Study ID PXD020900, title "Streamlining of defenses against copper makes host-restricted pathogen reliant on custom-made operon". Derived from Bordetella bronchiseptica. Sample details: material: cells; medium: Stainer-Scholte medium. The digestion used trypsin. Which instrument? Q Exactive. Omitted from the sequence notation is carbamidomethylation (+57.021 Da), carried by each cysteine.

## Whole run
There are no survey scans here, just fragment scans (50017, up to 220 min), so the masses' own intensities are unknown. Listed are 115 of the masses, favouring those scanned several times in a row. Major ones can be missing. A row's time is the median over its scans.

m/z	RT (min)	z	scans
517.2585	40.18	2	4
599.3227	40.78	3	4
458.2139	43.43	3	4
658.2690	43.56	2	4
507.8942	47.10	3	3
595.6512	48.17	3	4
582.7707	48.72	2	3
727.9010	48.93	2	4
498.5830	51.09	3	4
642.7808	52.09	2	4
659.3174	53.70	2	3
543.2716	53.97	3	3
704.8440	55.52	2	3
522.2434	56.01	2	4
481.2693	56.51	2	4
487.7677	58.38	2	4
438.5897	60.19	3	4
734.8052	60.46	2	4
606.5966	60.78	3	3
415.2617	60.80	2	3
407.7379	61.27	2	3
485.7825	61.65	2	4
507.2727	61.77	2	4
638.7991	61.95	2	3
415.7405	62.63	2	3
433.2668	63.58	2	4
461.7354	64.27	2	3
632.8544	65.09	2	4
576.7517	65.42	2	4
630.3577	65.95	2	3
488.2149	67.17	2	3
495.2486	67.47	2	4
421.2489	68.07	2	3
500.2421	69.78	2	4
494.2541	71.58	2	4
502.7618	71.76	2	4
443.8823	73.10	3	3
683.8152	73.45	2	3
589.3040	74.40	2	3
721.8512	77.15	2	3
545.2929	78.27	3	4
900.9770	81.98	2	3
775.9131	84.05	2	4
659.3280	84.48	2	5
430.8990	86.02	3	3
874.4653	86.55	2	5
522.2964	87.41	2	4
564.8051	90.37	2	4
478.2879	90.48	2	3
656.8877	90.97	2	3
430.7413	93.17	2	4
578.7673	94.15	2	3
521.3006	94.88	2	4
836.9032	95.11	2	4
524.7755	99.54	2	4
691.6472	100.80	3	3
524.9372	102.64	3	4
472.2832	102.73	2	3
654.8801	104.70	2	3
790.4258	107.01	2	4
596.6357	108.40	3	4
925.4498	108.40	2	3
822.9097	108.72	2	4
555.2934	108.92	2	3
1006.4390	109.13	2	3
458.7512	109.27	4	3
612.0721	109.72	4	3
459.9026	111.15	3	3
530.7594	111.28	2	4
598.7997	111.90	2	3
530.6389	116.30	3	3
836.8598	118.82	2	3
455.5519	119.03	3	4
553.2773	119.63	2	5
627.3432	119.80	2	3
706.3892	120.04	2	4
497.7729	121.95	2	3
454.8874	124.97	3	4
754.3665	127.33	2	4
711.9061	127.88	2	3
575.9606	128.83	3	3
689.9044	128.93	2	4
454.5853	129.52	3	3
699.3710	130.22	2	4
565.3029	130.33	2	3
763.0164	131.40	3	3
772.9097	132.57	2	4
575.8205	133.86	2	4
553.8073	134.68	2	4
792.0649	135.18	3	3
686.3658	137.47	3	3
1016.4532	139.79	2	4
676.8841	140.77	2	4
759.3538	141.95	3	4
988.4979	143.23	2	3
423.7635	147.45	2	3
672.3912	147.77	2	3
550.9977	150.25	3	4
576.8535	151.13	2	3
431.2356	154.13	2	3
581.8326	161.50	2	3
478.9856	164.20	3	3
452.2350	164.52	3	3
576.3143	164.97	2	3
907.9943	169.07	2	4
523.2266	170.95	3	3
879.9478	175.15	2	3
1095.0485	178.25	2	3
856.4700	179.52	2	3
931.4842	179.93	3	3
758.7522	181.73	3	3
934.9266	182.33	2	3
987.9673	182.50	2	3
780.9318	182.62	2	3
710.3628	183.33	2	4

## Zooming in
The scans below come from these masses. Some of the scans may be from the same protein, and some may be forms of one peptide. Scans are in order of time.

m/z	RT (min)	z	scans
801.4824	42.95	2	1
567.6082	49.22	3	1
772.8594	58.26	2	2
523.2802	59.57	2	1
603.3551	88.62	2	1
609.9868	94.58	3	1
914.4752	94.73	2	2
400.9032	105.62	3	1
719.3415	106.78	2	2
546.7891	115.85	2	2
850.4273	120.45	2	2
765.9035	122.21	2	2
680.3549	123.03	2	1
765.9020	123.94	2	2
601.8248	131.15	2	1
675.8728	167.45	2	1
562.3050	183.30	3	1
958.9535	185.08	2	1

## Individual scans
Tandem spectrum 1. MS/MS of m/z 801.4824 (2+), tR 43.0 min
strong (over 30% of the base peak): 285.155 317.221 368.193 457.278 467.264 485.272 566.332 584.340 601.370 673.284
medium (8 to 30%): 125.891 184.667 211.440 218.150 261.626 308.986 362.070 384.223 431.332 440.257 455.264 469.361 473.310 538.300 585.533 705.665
Candidate: none found

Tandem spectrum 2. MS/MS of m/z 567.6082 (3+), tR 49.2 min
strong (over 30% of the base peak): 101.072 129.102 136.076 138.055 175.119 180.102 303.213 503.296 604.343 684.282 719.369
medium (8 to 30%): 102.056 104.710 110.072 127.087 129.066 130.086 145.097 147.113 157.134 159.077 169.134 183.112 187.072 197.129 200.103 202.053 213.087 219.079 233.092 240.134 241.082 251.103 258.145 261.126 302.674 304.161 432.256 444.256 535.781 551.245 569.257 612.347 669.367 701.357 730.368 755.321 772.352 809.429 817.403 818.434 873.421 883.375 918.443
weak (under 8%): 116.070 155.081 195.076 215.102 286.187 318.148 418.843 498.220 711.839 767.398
Candidate: [-17.0265]-QEEKADAQVDTAEKR
Confidence in the match: secure, 99%
Alternatives: nothing close
From: Outer membrane protein assembly factor BamE (bamE, A0ABR4RLU6)
Peaks accounted for: 101.072 immonium Q, 102.056 immonium E, 175.119 y1, 213.087 a2, 241.082 b2, 286.187 y2-NH3, 302.674 y5²⁺, 303.213 y2, 432.256 y3, 498.220 b4, 503.296 y4, 551.245 b5-H2O, 569.257 b5, 604.343 y5, 684.282 b6, 701.357 y6-H2O, 719.369 y6, 755.321 b7, 818.434 y7, 883.375 b8

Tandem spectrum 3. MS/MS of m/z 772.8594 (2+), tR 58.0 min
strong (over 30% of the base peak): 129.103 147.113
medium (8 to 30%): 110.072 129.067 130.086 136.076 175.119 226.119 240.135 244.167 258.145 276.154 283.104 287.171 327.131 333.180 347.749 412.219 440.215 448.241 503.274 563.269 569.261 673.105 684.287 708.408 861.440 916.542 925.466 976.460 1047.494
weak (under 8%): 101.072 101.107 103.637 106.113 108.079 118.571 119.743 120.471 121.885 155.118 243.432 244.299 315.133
Relative to scan 2, the neutral mass is about 156.10 Da lighter. Shared peaks include that scan's b5 and b6. Moved by the same mass: that scan's y2 to 147.113 (y1 here), y3 to 276.154 (y2 here), y5 to 448.241 (y4 here), y6 to 563.269 (y5 here).
Candidate: [-17.0265]-QEEKADAQVDTAEK
Confidence in the match: secure, 99%
Alternatives: nothing close
From: Outer membrane protein assembly factor BamE (bamE, A0ABR4RLU6)
Peaks accounted for: 101.072 immonium Q, 101.107 immonium K, 129.103 y1-H2O, 130.086 y1-NH3, 147.113 y1, 258.145 y2-H2O, 276.154 y2, 315.133 int. DAQ, 448.241 y4, 563.269 y5, 569.261 b5, 684.287 b6, 861.440 y8, 976.460 y9, 1047.494 y10

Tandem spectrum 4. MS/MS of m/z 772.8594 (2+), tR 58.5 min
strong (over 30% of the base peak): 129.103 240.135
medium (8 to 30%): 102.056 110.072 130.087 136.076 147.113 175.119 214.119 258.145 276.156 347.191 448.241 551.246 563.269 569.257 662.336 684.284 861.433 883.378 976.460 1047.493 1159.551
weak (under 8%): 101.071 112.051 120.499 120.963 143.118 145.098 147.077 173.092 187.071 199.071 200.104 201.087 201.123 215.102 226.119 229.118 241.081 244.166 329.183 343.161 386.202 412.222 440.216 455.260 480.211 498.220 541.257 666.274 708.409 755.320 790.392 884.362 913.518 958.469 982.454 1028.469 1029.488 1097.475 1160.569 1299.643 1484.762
Same precursor as scan 3. Recurring here: scan 3's b6, y1, y2, y4, y5, y8, y9 and y10.
Candidate: [-17.0265]-QEEKADAQVDTAEK
Confidence in the match: secure, 99%
Alternatives: nothing close
From: Outer membrane protein assembly factor BamE (bamE, A0ABR4RLU6)
Peaks accounted for: 101.071 immonium Q, 102.056 immonium E, 129.103 y1-H2O, 130.087 y1-NH3, 145.098 int. TA-CO, 147.113 y1, 173.092 int. TA, 187.071 int. AD, 200.104 int. AQ, 201.087 int. AE, 215.102 int. VD, 241.081 b2, 258.145 y2-H2O, 276.156 y2, 329.183 y3-H2O, 343.161 int. QVD, 347.191 y3, 386.202 int. KADA, 448.241 y4, 480.211 b4-H2O, 498.220 b4, 551.246 b5-H2O, 563.269 y5, 569.257 b5, 662.336 y6, 666.274 b6-H2O, 684.284 b6, 755.320 b7, 790.392 y7, 861.433 y8, 883.378 b8, 976.460 y9, 982.454 b9, 1029.488 y10-H2O, 1047.493 y10, 1097.475 b10

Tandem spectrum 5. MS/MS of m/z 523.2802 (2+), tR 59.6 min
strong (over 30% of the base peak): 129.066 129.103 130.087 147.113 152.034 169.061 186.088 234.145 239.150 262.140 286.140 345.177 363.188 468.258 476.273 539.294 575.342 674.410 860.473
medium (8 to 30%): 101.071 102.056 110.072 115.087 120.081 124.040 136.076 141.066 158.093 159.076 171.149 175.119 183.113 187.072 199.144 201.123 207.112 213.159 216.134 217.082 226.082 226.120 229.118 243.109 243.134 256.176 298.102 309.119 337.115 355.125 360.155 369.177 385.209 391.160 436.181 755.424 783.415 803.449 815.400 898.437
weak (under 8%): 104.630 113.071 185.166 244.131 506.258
Candidate: GQGEVVLESK
Confidence in the match: secure, 99%
Alternatives: nothing close
From: PF04402 family protein (L490_4037, A0ABR4RIP7)
Peaks accounted for: 101.071 immonium Q, 102.056 immonium E, 129.103 y1-H2O, 130.087 y1-NH3, 147.113 y1, 158.093 a2, 159.076 int. GE-CO, 169.061 b2-NH3, 171.149 int. VV-CO, 185.166 int. VL-CO, 186.088 b2, 187.072 int. GE, 199.144 int. VV, 201.123 int. EV-CO, 213.159 int. VL, 216.134 y2-H2O, 217.082 int. ES, 226.082 b3-NH3, 229.118 int. EV, 234.145 y2, 243.109 b3, 243.134 int. LE, 286.140 int. GEV, 345.177 y3-H2O, 355.125 b4-NH3, 363.188 y3, 385.209 int. GEVV, 476.273 y4, 575.342 y5, 674.410 y6, 803.449 y7, 860.473 y8
Likely also present: VRPDAPFDK (2+), giving 256.176 b2, 262.140 y2, 468.258 b4, 506.258 y4, 539.294 b5, 783.415 b7, 898.437 b8

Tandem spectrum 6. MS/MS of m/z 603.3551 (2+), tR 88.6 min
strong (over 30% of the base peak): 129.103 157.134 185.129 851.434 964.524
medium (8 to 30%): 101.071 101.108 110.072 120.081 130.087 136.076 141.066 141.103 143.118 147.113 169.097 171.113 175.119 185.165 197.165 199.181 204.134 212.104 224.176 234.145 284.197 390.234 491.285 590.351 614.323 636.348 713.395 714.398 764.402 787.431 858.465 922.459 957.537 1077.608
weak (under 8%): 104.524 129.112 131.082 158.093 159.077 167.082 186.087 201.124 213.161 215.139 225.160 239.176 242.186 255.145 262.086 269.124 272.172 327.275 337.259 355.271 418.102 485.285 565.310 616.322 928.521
Candidate: KLLSQAATAFR
Confidence in the match: secure, 99%
Alternatives: nothing close
From: PF04402 family protein (L490_4037, A0ABR4RIP7)
Peaks accounted for: 101.071 immonium Q, 101.108 a1, 120.081 immonium F, 129.112 immonium R, 158.093 y1-NH3, 175.119 y1, 224.176 b2-H2O, 225.160 b2-NH3, 242.186 b2, 327.275 a3, 337.259 b3-H2O, 355.271 b3, 565.310 y5, 636.348 y6, 764.402 y7, 851.434 y8, 964.524 y9, 1077.608 y10
Likely also present: ALVANM[+15.9949]VTGVSK (2+), giving 147.113 y1, 185.129 b2, 234.145 y2, 284.197 b3, 390.234 y4, 491.285 y5, 590.351 y6

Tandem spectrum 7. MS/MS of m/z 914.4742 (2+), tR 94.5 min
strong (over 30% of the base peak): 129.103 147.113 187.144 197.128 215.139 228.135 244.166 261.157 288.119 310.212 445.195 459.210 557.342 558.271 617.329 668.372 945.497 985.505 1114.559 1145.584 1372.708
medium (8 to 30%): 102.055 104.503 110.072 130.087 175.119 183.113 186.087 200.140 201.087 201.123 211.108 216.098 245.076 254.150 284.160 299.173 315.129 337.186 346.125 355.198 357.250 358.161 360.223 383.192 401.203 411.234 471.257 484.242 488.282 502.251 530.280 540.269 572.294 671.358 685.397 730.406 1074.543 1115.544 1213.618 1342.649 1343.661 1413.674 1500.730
Candidate: ITLSAEVEANDQPGAGKK
Confidence in the match: secure, 99%
Alternatives: nothing close
From: PF04402 family protein (L490_4037, A0ABR4RIP7)
Peaks accounted for: 102.055 immonium E, 129.103 y1-H2O, 130.087 y1-NH3, 147.113 y1, 186.087 int. GAG, 187.144 a2, 197.128 b2-H2O, 215.139 b2, 288.119 int. SAE, 310.212 b3-H2O, 315.129 int. EAN, 358.161 int. EVE, 401.203 int. LSAE, 411.234 int. PGAGK, 557.342 y6, 668.372 y7-NH3, 685.397 y7, 985.505 y10, 1114.559 y11, 1213.618 y12, 1342.649 y13, 1343.661 y13 13C, 1500.730 y15

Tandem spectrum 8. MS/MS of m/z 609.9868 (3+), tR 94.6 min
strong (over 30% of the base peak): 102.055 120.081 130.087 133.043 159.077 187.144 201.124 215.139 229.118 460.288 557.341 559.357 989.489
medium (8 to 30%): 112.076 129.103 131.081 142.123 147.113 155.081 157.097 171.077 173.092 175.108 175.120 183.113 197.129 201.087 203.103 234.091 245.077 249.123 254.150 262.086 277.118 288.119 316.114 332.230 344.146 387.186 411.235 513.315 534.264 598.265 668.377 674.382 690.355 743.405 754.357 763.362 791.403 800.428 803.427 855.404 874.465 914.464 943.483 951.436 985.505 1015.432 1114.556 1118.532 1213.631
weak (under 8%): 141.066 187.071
Same neutral mass as scan 7, at another charge and at about the same time. Recurring here: scan 7's b2, y1, y6, y10 and y11.
Candidate: ITLSAEVEANDQPGAGKK
Confidence in the match: secure, 99%
Alternatives: nothing close
From: PF04402 family protein (L490_4037, A0ABR4RIP7)
Peaks accounted for: 102.055 immonium E, 129.103 y1-H2O, 130.087 y1-NH3, 147.113 y1, 187.144 a2, 197.129 b2-H2O, 215.139 b2, 288.119 int. SAE, 332.230 y3, 387.186 int. SAEV, 411.235 int. PGAGK, 460.288 y5, 557.341 y6, 668.377 y7-NH3, 800.428 y8, 914.464 y9, 985.505 y10, 1114.556 y11
Likely also present: VEDAEDVALTR (2+), giving 175.120 y1, 229.118 b2, 344.146 b3, 559.357 y5, 674.382 y6, 803.427 y7, 874.465 y8, 989.489 y9, 1118.532 y10

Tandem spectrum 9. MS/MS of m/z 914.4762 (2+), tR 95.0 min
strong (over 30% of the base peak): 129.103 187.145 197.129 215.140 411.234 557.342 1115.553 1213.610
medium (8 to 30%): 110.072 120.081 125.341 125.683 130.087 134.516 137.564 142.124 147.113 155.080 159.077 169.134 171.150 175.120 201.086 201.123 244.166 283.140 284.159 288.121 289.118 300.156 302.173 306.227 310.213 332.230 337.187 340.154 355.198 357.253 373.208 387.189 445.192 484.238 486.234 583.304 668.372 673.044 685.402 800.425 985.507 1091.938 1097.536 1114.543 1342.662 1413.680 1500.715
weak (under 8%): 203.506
The same neutral mass as scan 8, at another charge and at about the same time. Shared peaks include that scan's b2, y1, y3, y6, y8, y10 and y11.
Candidate: ITLSAEVEANDQPGAGKK
Confidence in the match: secure, 99%
Alternatives: nothing close
From: PF04402 family protein (L490_4037, A0ABR4RIP7)
Peaks accounted for: 129.103 y1-H2O, 130.087 y1-NH3, 147.113 y1, 155.080 int. PG, 159.077 int. SA, 187.145 a2, 197.129 b2-H2O, 201.086 int. AE, 201.123 int. LS, 215.140 b2, 283.140 int. QPG, 284.159 int. TLS-H2O, 288.121 int. SAE, 300.156 int. AEV, 302.173 int. TLS, 310.213 b3-H2O, 332.230 y3, 373.208 int. TLSA, 387.189 int. SAEV, 411.234 int. PGAGK, 557.342 y6, 668.372 y7-NH3, 685.402 y7, 800.425 y8, 985.507 y10, 1097.536 y11-NH3, 1114.543 y11, 1115.553 y11 13C, 1213.610 y12, 1342.662 y13, 1413.680 y14, 1500.715 y15

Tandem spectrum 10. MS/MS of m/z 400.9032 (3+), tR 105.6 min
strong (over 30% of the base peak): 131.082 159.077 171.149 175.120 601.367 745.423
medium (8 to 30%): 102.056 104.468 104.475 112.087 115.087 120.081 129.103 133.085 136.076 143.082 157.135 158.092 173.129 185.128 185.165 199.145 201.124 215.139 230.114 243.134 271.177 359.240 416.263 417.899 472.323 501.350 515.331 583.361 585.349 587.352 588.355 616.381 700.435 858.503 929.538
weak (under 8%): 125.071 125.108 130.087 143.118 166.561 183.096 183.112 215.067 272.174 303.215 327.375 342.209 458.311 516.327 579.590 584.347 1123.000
Candidate: LSAALEDVVKR
Confidence in the match: secure, 99%
Alternatives: nothing close
From: PF04402 family protein (L490_4037, A0ABR4RIP7)
Peaks accounted for: 102.056 immonium E, 112.087 immonium R-NH3, 158.092 y1-NH3, 173.129 a2, 175.120 y1, 183.112 b2-H2O, 201.124 b2, 230.114 int. SAA, 303.215 y2, 501.350 y4, 616.381 y5, 745.423 y6, 858.503 y7, 929.538 y8

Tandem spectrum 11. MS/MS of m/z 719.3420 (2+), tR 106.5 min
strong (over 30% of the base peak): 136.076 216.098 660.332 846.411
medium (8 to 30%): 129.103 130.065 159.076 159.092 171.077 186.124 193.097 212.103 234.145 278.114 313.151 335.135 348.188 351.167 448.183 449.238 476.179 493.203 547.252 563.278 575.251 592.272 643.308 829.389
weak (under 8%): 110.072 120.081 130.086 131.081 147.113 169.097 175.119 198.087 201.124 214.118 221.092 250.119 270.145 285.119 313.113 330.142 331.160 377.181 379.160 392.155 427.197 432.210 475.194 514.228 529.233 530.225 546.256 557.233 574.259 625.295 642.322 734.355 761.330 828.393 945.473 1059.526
Candidate: TGGYNVWPNTNSK
Confidence in the match: secure, 99%
Alternatives: nothing close
From: PF04402 family protein (L490_4037, A0ABR4RIP7)
Peaks accounted for: 129.103 y1-H2O, 130.086 y1-NH3, 131.081 a2, 136.076 immonium Y, 147.113 y1, 159.076 b2, 159.092 immonium W, 186.124 int. NV-CO, 193.097 int. GY-CO, 198.087 b3-H2O, 212.103 int. PN, 214.118 int. NV, 216.098 b3, 221.092 int. GY, 234.145 y2, 250.119 int. YN-CO, 278.114 int. YN, 313.151 int. PNT, 330.142 int. NTN, 331.160 y3-NH3, 335.135 int. GYN, 348.188 y3, 351.167 a4, 377.181 int. YNV, 379.160 b4, 392.155 int. GGYN, 427.197 int. PNTN, 432.210 y4-NH3, 449.238 y4, 475.194 b5-H2O, 476.179 b5-NH3, 493.203 b5, 514.228 int. PNTNS, 546.256 y5-NH3, 563.278 y5, 574.259 b6-H2O, 575.251 b6-NH3, 592.272 b6, 642.322 y6-H2O, 643.308 y6-NH3, 660.332 y6, 761.330 b7-NH3, 828.393 y7-H2O, 829.389 y7-NH3, 846.411 y7, 945.473 y8, 1059.526 y9

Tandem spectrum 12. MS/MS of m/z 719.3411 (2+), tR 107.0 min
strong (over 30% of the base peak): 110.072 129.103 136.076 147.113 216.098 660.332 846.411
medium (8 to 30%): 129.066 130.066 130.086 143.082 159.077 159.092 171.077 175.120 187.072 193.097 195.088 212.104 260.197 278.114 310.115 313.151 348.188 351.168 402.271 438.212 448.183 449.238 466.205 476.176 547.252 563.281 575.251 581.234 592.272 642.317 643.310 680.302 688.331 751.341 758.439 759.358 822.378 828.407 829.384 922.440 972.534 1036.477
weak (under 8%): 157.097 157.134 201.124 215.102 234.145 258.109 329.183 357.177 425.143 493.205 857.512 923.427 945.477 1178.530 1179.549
Same precursor as scan 11. Shared peaks include that scan's y1, y2, y3, y4, y5, y6, y7 and y8.
Candidate: TGGYNVWPNTNSK
Confidence in the match: secure, 99%
Alternatives: nothing close
From: PF04402 family protein (L490_4037, A0ABR4RIP7)
Peaks accounted for: 129.103 y1-H2O, 130.086 y1-NH3, 136.076 immonium Y, 147.113 y1, 159.077 b2, 159.092 immonium W, 212.104 int. PN, 216.098 b3, 234.145 y2, 278.114 int. YN, 313.151 int. PNT, 348.188 y3, 449.238 y4, 476.176 b5-NH3, 493.205 b5, 563.281 y5, 575.251 b6-NH3, 592.272 b6, 642.317 y6-H2O, 643.310 y6-NH3, 660.332 y6, 828.407 y7-H2O, 829.384 y7-NH3, 846.411 y7, 945.477 y8
Likely also present: GVDGHDVAAVDAAIK (2+), giving 157.097 b2, 260.197 y2, 402.271 y4, 466.205 b5, 581.234 b6, 680.302 b7, 751.341 b8, 758.439 y8, 822.378 b9, 857.512 y9, 972.534 y10, 1036.477 b11

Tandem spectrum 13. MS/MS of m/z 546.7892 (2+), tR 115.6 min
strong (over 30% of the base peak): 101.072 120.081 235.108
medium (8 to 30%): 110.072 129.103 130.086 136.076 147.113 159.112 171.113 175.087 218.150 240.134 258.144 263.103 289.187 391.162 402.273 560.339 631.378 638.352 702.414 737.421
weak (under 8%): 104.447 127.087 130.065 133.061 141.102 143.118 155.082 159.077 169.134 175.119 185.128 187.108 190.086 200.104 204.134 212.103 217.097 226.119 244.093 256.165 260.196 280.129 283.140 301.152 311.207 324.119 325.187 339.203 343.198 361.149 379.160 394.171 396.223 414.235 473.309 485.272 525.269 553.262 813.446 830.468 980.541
Candidate: DFQAASALAAK
Confidence in the match: secure, 99%
Alternatives: nothing close
From: PF04402 family protein (L490_4037, A0ABR4RIP7)
Peaks accounted for: 101.072 immonium Q, 120.081 immonium F, 129.103 y1-H2O, 130.086 y1-NH3, 147.113 y1, 159.077 int. AS, 185.128 int. AL, 200.104 int. QA, 218.150 y2, 235.108 a2, 256.165 int. ALA, 263.103 b2, 289.187 y3, 301.152 int. AASA, 343.198 y8-NH3²⁺, 391.162 b3, 402.273 y4, 473.309 y5, 560.339 y6, 631.378 y7, 702.414 y8, 813.446 y9-NH3, 830.468 y9
Likely also present: LGSVVGYSAIK (2+), giving 171.113 b2, 258.144 b3, 260.196 y2, 638.352 y6, 737.421 y7, 980.541 y10

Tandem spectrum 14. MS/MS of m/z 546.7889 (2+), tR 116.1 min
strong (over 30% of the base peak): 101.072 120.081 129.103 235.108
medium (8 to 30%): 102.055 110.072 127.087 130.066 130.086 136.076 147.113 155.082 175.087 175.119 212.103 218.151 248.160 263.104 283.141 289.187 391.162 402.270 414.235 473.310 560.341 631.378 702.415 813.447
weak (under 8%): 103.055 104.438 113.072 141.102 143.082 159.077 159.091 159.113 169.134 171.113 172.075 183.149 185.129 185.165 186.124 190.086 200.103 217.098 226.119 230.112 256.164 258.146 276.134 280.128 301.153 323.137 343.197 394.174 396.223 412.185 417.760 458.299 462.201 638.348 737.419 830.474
Same precursor as scan 13. The peaks in common include that scan's y2, y3, y4, y5, y6, y7, y8 and y9.
Candidate: DFQAASALAAK
Confidence in the match: secure, 99%
Alternatives: nothing close
From: PF04402 family protein (L490_4037, A0ABR4RIP7)
Peaks accounted for: 101.072 immonium Q, 120.081 immonium F, 129.103 y1-H2O, 130.086 y1-NH3, 143.082 int. AA, 147.113 y1, 159.077 int. AS, 185.129 int. AL, 200.103 int. QA, 212.103 int. AAS-H2O, 218.151 y2, 230.112 int. AAS, 235.108 a2, 256.164 int. ALA, 263.104 b2, 276.134 int. FQ, 289.187 y3, 301.153 int. AASA, 343.197 y8-NH3²⁺, 391.162 b3, 402.270 y4, 462.201 b4, 473.310 y5, 560.341 y6, 631.378 y7, 702.415 y8, 813.447 y9-NH3, 830.474 y9

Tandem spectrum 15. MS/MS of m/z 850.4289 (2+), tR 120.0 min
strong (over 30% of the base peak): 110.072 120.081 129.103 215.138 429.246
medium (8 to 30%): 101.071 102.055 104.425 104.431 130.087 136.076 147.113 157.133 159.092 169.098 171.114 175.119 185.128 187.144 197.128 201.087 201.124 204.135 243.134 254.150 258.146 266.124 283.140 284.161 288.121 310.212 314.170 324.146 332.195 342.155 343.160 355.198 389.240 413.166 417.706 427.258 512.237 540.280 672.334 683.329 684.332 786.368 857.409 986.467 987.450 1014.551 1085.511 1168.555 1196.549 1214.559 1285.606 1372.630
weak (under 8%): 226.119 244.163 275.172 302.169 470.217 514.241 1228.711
Against scan 7, this peptide measures about 128.09 Da lighter. Recurring here: scan 7's b2 and y1. Shifted by that mass: that scan's y6 to 429.246 (y5 here), y10 to 857.409 (y9 here), y11 to 986.467 (y10 here), y12 to 1085.511 (y11 here), y13 to 1214.559 (y12 here).
Candidate: ITLSAEVEANDQPGAGK
Confidence in the match: secure, 99%
Alternatives: nothing close
From: PF04402 family protein (L490_4037, A0ABR4RIP7)
Peaks accounted for: 101.071 immonium Q, 102.055 immonium E, 129.103 y1-H2O, 130.087 y1-NH3, 147.113 y1, 187.144 a2, 197.128 b2-H2O, 201.087 int. AE, 201.124 int. LS, 204.135 y2, 215.138 b2, 226.119 int. QP, 258.146 y3-NH3, 275.172 y3, 283.140 int. QPG, 284.161 int. TLS-H2O, 288.121 int. SAE, 302.169 int. TLS, 310.212 b3-H2O, 332.195 y4, 429.246 y5, 540.280 y6-NH3, 672.334 y7, 786.368 y8, 857.409 y9, 986.467 y10, 1085.511 y11, 1196.549 y12-H2O, 1214.559 y12, 1285.606 y13, 1372.630 y14

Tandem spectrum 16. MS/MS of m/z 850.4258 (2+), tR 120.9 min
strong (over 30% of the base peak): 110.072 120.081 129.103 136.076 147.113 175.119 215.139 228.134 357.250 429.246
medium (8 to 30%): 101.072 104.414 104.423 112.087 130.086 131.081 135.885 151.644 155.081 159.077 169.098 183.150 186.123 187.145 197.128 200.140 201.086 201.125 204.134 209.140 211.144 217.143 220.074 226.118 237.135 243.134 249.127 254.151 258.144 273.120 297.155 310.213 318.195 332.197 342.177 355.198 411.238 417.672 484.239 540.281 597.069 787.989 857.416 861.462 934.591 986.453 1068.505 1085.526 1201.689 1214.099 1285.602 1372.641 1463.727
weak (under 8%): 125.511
Same precursor as scan 15. The peaks in common include that scan's y2, y4, y5, y9, y10, y11, y13 and y14.
Candidate: ITLSAEVEANDQPGAGK
Confidence in the match: secure, 99%
Alternatives: nothing close
From: PF04402 family protein (L490_4037, A0ABR4RIP7)
Peaks accounted for: 101.072 immonium Q, 129.103 y1-H2O, 130.086 y1-NH3, 147.113 y1, 186.123 y2-H2O, 187.145 a2, 197.128 b2-H2O, 204.134 y2, 215.139 b2, 226.118 int. PGA, 258.144 y3-NH3, 310.213 b3-H2O, 332.197 y4, 429.246 y5, 540.281 y6-NH3, 857.416 y9, 986.453 y10, 1068.505 y11-NH3, 1085.526 y11, 1285.602 y13, 1372.641 y14

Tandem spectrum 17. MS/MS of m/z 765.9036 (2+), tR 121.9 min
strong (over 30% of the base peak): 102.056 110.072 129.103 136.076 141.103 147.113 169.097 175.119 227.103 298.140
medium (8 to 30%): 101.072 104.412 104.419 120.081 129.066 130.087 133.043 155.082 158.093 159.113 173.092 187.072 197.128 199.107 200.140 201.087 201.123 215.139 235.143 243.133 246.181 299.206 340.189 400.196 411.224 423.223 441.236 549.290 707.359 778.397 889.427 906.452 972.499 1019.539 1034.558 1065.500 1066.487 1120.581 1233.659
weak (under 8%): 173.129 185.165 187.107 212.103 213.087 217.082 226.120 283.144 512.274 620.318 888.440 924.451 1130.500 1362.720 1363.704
Candidate: APELTLQASASSEVK
Confidence in the match: secure, 99%
Alternatives: nothing close
From: PF04402 family protein (L490_4037, A0ABR4RIP7)
Peaks accounted for: 101.072 immonium Q, 102.056 immonium E, 129.103 y1-H2O, 130.087 y1-NH3, 141.103 a2, 147.113 y1, 169.097 b2, 246.181 y2, 298.140 b3, 340.189 int. PEL, 411.224 b4, 441.236 int. PELT, 512.274 b5, 549.290 y5, 620.318 y6, 707.359 y7, 778.397 y8, 888.440 y9-H2O, 889.427 y9-NH3, 906.452 y9, 1019.539 y10, 1120.581 y11, 1233.659 y12, 1362.720 y13

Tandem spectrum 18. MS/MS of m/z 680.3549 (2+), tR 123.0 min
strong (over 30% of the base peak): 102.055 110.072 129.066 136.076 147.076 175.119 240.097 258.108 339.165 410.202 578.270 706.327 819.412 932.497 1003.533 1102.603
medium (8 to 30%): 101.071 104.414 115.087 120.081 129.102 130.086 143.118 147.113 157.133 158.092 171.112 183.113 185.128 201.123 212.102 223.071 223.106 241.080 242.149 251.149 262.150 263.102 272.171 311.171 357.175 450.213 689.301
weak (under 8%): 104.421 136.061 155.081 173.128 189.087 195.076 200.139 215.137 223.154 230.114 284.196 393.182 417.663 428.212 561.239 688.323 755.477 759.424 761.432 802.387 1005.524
Candidate: EQVALLQQGMSR
Confidence in the match: secure, 99%
Alternatives: nothing close
From: Outer membrane protein assembly factor BamE (bamE, A0ABR4RLU6)
Peaks accounted for: 101.071 immonium Q, 102.055 a1, 143.118 int. VA-CO, 157.133 int. AL-CO, 158.092 y1-NH3, 171.112 int. VA, 175.119 y1, 185.128 int. AL, 230.114 a2, 240.097 b2-H2O, 241.080 b2-NH3, 242.149 int. LQ, 258.108 b2, 262.150 y2, 284.196 int. VAL, 339.165 b3-H2O, 357.175 b3, 410.202 b4-H2O, 428.212 b4, 450.213 y4, 561.239 y5-NH3, 578.270 y5, 688.323 y6-H2O, 689.301 y6-NH3, 706.327 y6, 802.387 y7-NH3, 819.412 y7, 932.497 y8, 1003.533 y9, 1102.603 y10

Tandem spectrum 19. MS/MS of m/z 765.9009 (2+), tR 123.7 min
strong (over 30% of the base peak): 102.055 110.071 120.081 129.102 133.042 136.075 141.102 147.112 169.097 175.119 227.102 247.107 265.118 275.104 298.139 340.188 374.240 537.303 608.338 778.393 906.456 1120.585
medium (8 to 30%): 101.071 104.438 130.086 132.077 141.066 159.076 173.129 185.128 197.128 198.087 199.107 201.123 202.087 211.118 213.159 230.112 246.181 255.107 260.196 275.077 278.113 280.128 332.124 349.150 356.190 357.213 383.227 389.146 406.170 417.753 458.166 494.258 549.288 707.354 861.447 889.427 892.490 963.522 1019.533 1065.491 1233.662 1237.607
Same precursor as scan 17, but 2 min later. Recurring here: scan 17's y2, y5, y7, y8, y9, y10, y11 and y12.
Candidate: APELTLQASASSEVK
Confidence in the match: secure, 99%
Alternatives: nothing close
From: PF04402 family protein (L490_4037, A0ABR4RIP7)
Peaks accounted for: 101.071 immonium Q, 102.055 immonium E, 129.102 y1-H2O, 130.086 y1-NH3, 141.102 a2, 147.112 y1, 169.097 b2, 230.112 int. ASA, 246.181 y2, 280.128 b3-H2O, 298.139 b3, 340.188 int. PEL, 357.213 y3-H2O, 494.258 b5-H2O, 549.288 y5, 608.338 y12-H2O²⁺, 707.354 y7, 778.393 y8, 889.427 y9-NH3, 906.456 y9, 1019.533 y10, 1120.585 y11, 1233.662 y12
Likely also present: EYGGCAGNIAYNLK (2+), giving 260.196 y2, 374.240 y3, 537.303 y4, 892.490 y8, 963.522 y9

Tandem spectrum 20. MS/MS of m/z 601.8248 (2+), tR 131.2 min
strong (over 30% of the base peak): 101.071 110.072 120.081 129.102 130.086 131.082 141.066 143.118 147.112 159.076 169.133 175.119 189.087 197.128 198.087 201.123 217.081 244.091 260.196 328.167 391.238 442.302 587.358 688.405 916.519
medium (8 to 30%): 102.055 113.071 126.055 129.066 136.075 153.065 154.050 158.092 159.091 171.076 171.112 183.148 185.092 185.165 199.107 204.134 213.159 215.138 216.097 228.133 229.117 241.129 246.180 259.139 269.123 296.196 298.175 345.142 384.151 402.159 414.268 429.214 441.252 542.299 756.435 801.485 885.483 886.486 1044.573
Candidate: none found

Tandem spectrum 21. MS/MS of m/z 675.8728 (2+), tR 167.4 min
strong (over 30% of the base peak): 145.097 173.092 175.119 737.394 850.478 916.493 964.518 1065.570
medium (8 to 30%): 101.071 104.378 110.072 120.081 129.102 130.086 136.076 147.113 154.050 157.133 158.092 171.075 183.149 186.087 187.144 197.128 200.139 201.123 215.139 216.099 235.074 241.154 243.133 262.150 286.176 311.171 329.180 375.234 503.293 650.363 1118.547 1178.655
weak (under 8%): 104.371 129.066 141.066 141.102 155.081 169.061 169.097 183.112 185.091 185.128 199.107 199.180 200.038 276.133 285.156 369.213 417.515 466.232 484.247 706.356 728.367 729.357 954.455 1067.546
Candidate: TAITNISFQLSR
Confidence in the match: secure, 99%
Alternatives: nothing close
From: PF04402 family protein (L490_4037, A0ABR4RIP7)
Peaks accounted for: 101.071 immonium Q, 120.081 immonium F, 145.097 a2, 155.081 b2-H2O, 157.133 int. AI-CO, 158.092 y1-NH3, 173.092 b2, 175.119 y1, 183.112 int. IS-H2O, 185.128 int. AI, 187.144 int. IT-CO, 197.128 int. IT-H2O, 201.123 int. IS, 215.139 int. IT, 216.099 int. TN, 262.150 y2, 276.133 int. FQ, 286.176 b3, 311.171 int. ITN-H2O, 329.180 int. ITN, 369.213 b4-H2O, 375.234 y3, 503.293 y4, 650.363 y5, 737.394 y6, 850.478 y7, 964.518 y8, 1065.570 y9, 1178.655 y10

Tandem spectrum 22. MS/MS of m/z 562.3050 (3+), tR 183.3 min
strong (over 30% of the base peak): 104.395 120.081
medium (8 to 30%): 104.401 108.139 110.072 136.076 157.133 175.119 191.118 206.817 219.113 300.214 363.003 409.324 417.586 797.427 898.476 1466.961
Candidate: FALGSPTLTSVLHADR
Confidence in the match: probable, 90%
Alternatives: nothing close
From: Outer membrane protein assembly factor BamE (bamE, A0ABR4RLU6)
Peaks accounted for: 110.072 immonium H, 120.081 immonium F, 175.119 y1, 191.118 a2, 219.113 b2, 797.427 y7, 898.476 y8

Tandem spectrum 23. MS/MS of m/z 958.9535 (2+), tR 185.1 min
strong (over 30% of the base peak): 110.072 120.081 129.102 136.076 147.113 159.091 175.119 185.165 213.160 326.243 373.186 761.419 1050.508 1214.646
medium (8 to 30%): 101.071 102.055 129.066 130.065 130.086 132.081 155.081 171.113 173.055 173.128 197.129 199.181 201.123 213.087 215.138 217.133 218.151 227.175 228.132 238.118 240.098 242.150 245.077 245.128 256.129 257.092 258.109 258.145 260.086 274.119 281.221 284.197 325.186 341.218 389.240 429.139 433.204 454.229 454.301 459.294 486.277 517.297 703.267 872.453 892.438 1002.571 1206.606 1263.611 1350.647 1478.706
Candidate: WSGDEQPDLQPFQIEK
Confidence in the match: probable, 90%
Alternatives: nothing close
From: Outer membrane protein assembly factor BamE (bamE, A0ABR4RLU6)
Peaks accounted for: 101.071 immonium Q, 102.055 immonium E, 120.081 immonium F, 129.102 y1-H2O, 130.086 y1-NH3, 147.113 y1, 159.091 immonium W, 258.145 y2-H2O, 260.086 int. SGD, 274.119 b2, 373.186 int. QPF, 389.240 y3, 454.229 int. QPDL, 517.297 y4, 703.267 b6, 761.419 y6, 872.453 y7-NH3, 1002.571 y8, 1214.646 y10

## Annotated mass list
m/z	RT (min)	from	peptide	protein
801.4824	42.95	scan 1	unlabelled	-
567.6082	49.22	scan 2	[-17.0265]-QEEKADAQVDTAEKR	bamE
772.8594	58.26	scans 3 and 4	[-17.0265]-QEEKADAQVDTAEK	bamE
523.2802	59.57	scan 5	GQGEVVLESK	PF04402 family protein (A0ABR4RIP7)
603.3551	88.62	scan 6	KLLSQAATAFR	PF04402 family protein (A0ABR4RIP7)
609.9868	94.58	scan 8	ITLSAEVEANDQPGAGKK	PF04402 family protein (A0ABR4RIP7)
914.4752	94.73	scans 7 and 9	ITLSAEVEANDQPGAGKK	PF04402 family protein (A0ABR4RIP7)
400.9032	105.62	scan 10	LSAALEDVVKR	PF04402 family protein (A0ABR4RIP7)
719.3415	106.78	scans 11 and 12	TGGYNVWPNTNSK	PF04402 family protein (A0ABR4RIP7)
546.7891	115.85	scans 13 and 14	DFQAASALAAK	PF04402 family protein (A0ABR4RIP7)
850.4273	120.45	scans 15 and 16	ITLSAEVEANDQPGAGK	PF04402 family protein (A0ABR4RIP7)
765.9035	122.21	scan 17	APELTLQASASSEVK	PF04402 family protein (A0ABR4RIP7)
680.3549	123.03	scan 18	EQVALLQQGMSR	bamE
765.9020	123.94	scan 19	APELTLQASASSEVK	PF04402 family protein (A0ABR4RIP7)
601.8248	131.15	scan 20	unlabelled	-
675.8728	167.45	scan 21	TAITNISFQLSR	PF04402 family protein (A0ABR4RIP7)
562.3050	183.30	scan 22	FALGSPTLTSVLHADR	bamE
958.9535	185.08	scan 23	WSGDEQPDLQPFQIEK	bamE

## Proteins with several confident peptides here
- Scans 2, 3, 4, 18, 22 and 23: 5 peptides of Outer membrane protein assembly factor BamE (bamE, A0ABR4RLU6). These scans cover residues 34-45, 50-65, 96-111 and 116-130 of its 168 residues.
- Scans 5, 6, 7, 8, 9, 10, 11, 12, 13, 14, 15, 16, 17, 19 and 21: 9 peptides of PF04402 family protein (L490_4037, A0ABR4RIP7). These scans cover residues 49-63, 69-97, 108-120, 128-148, 153-164 and 173-183 of its 256 residues.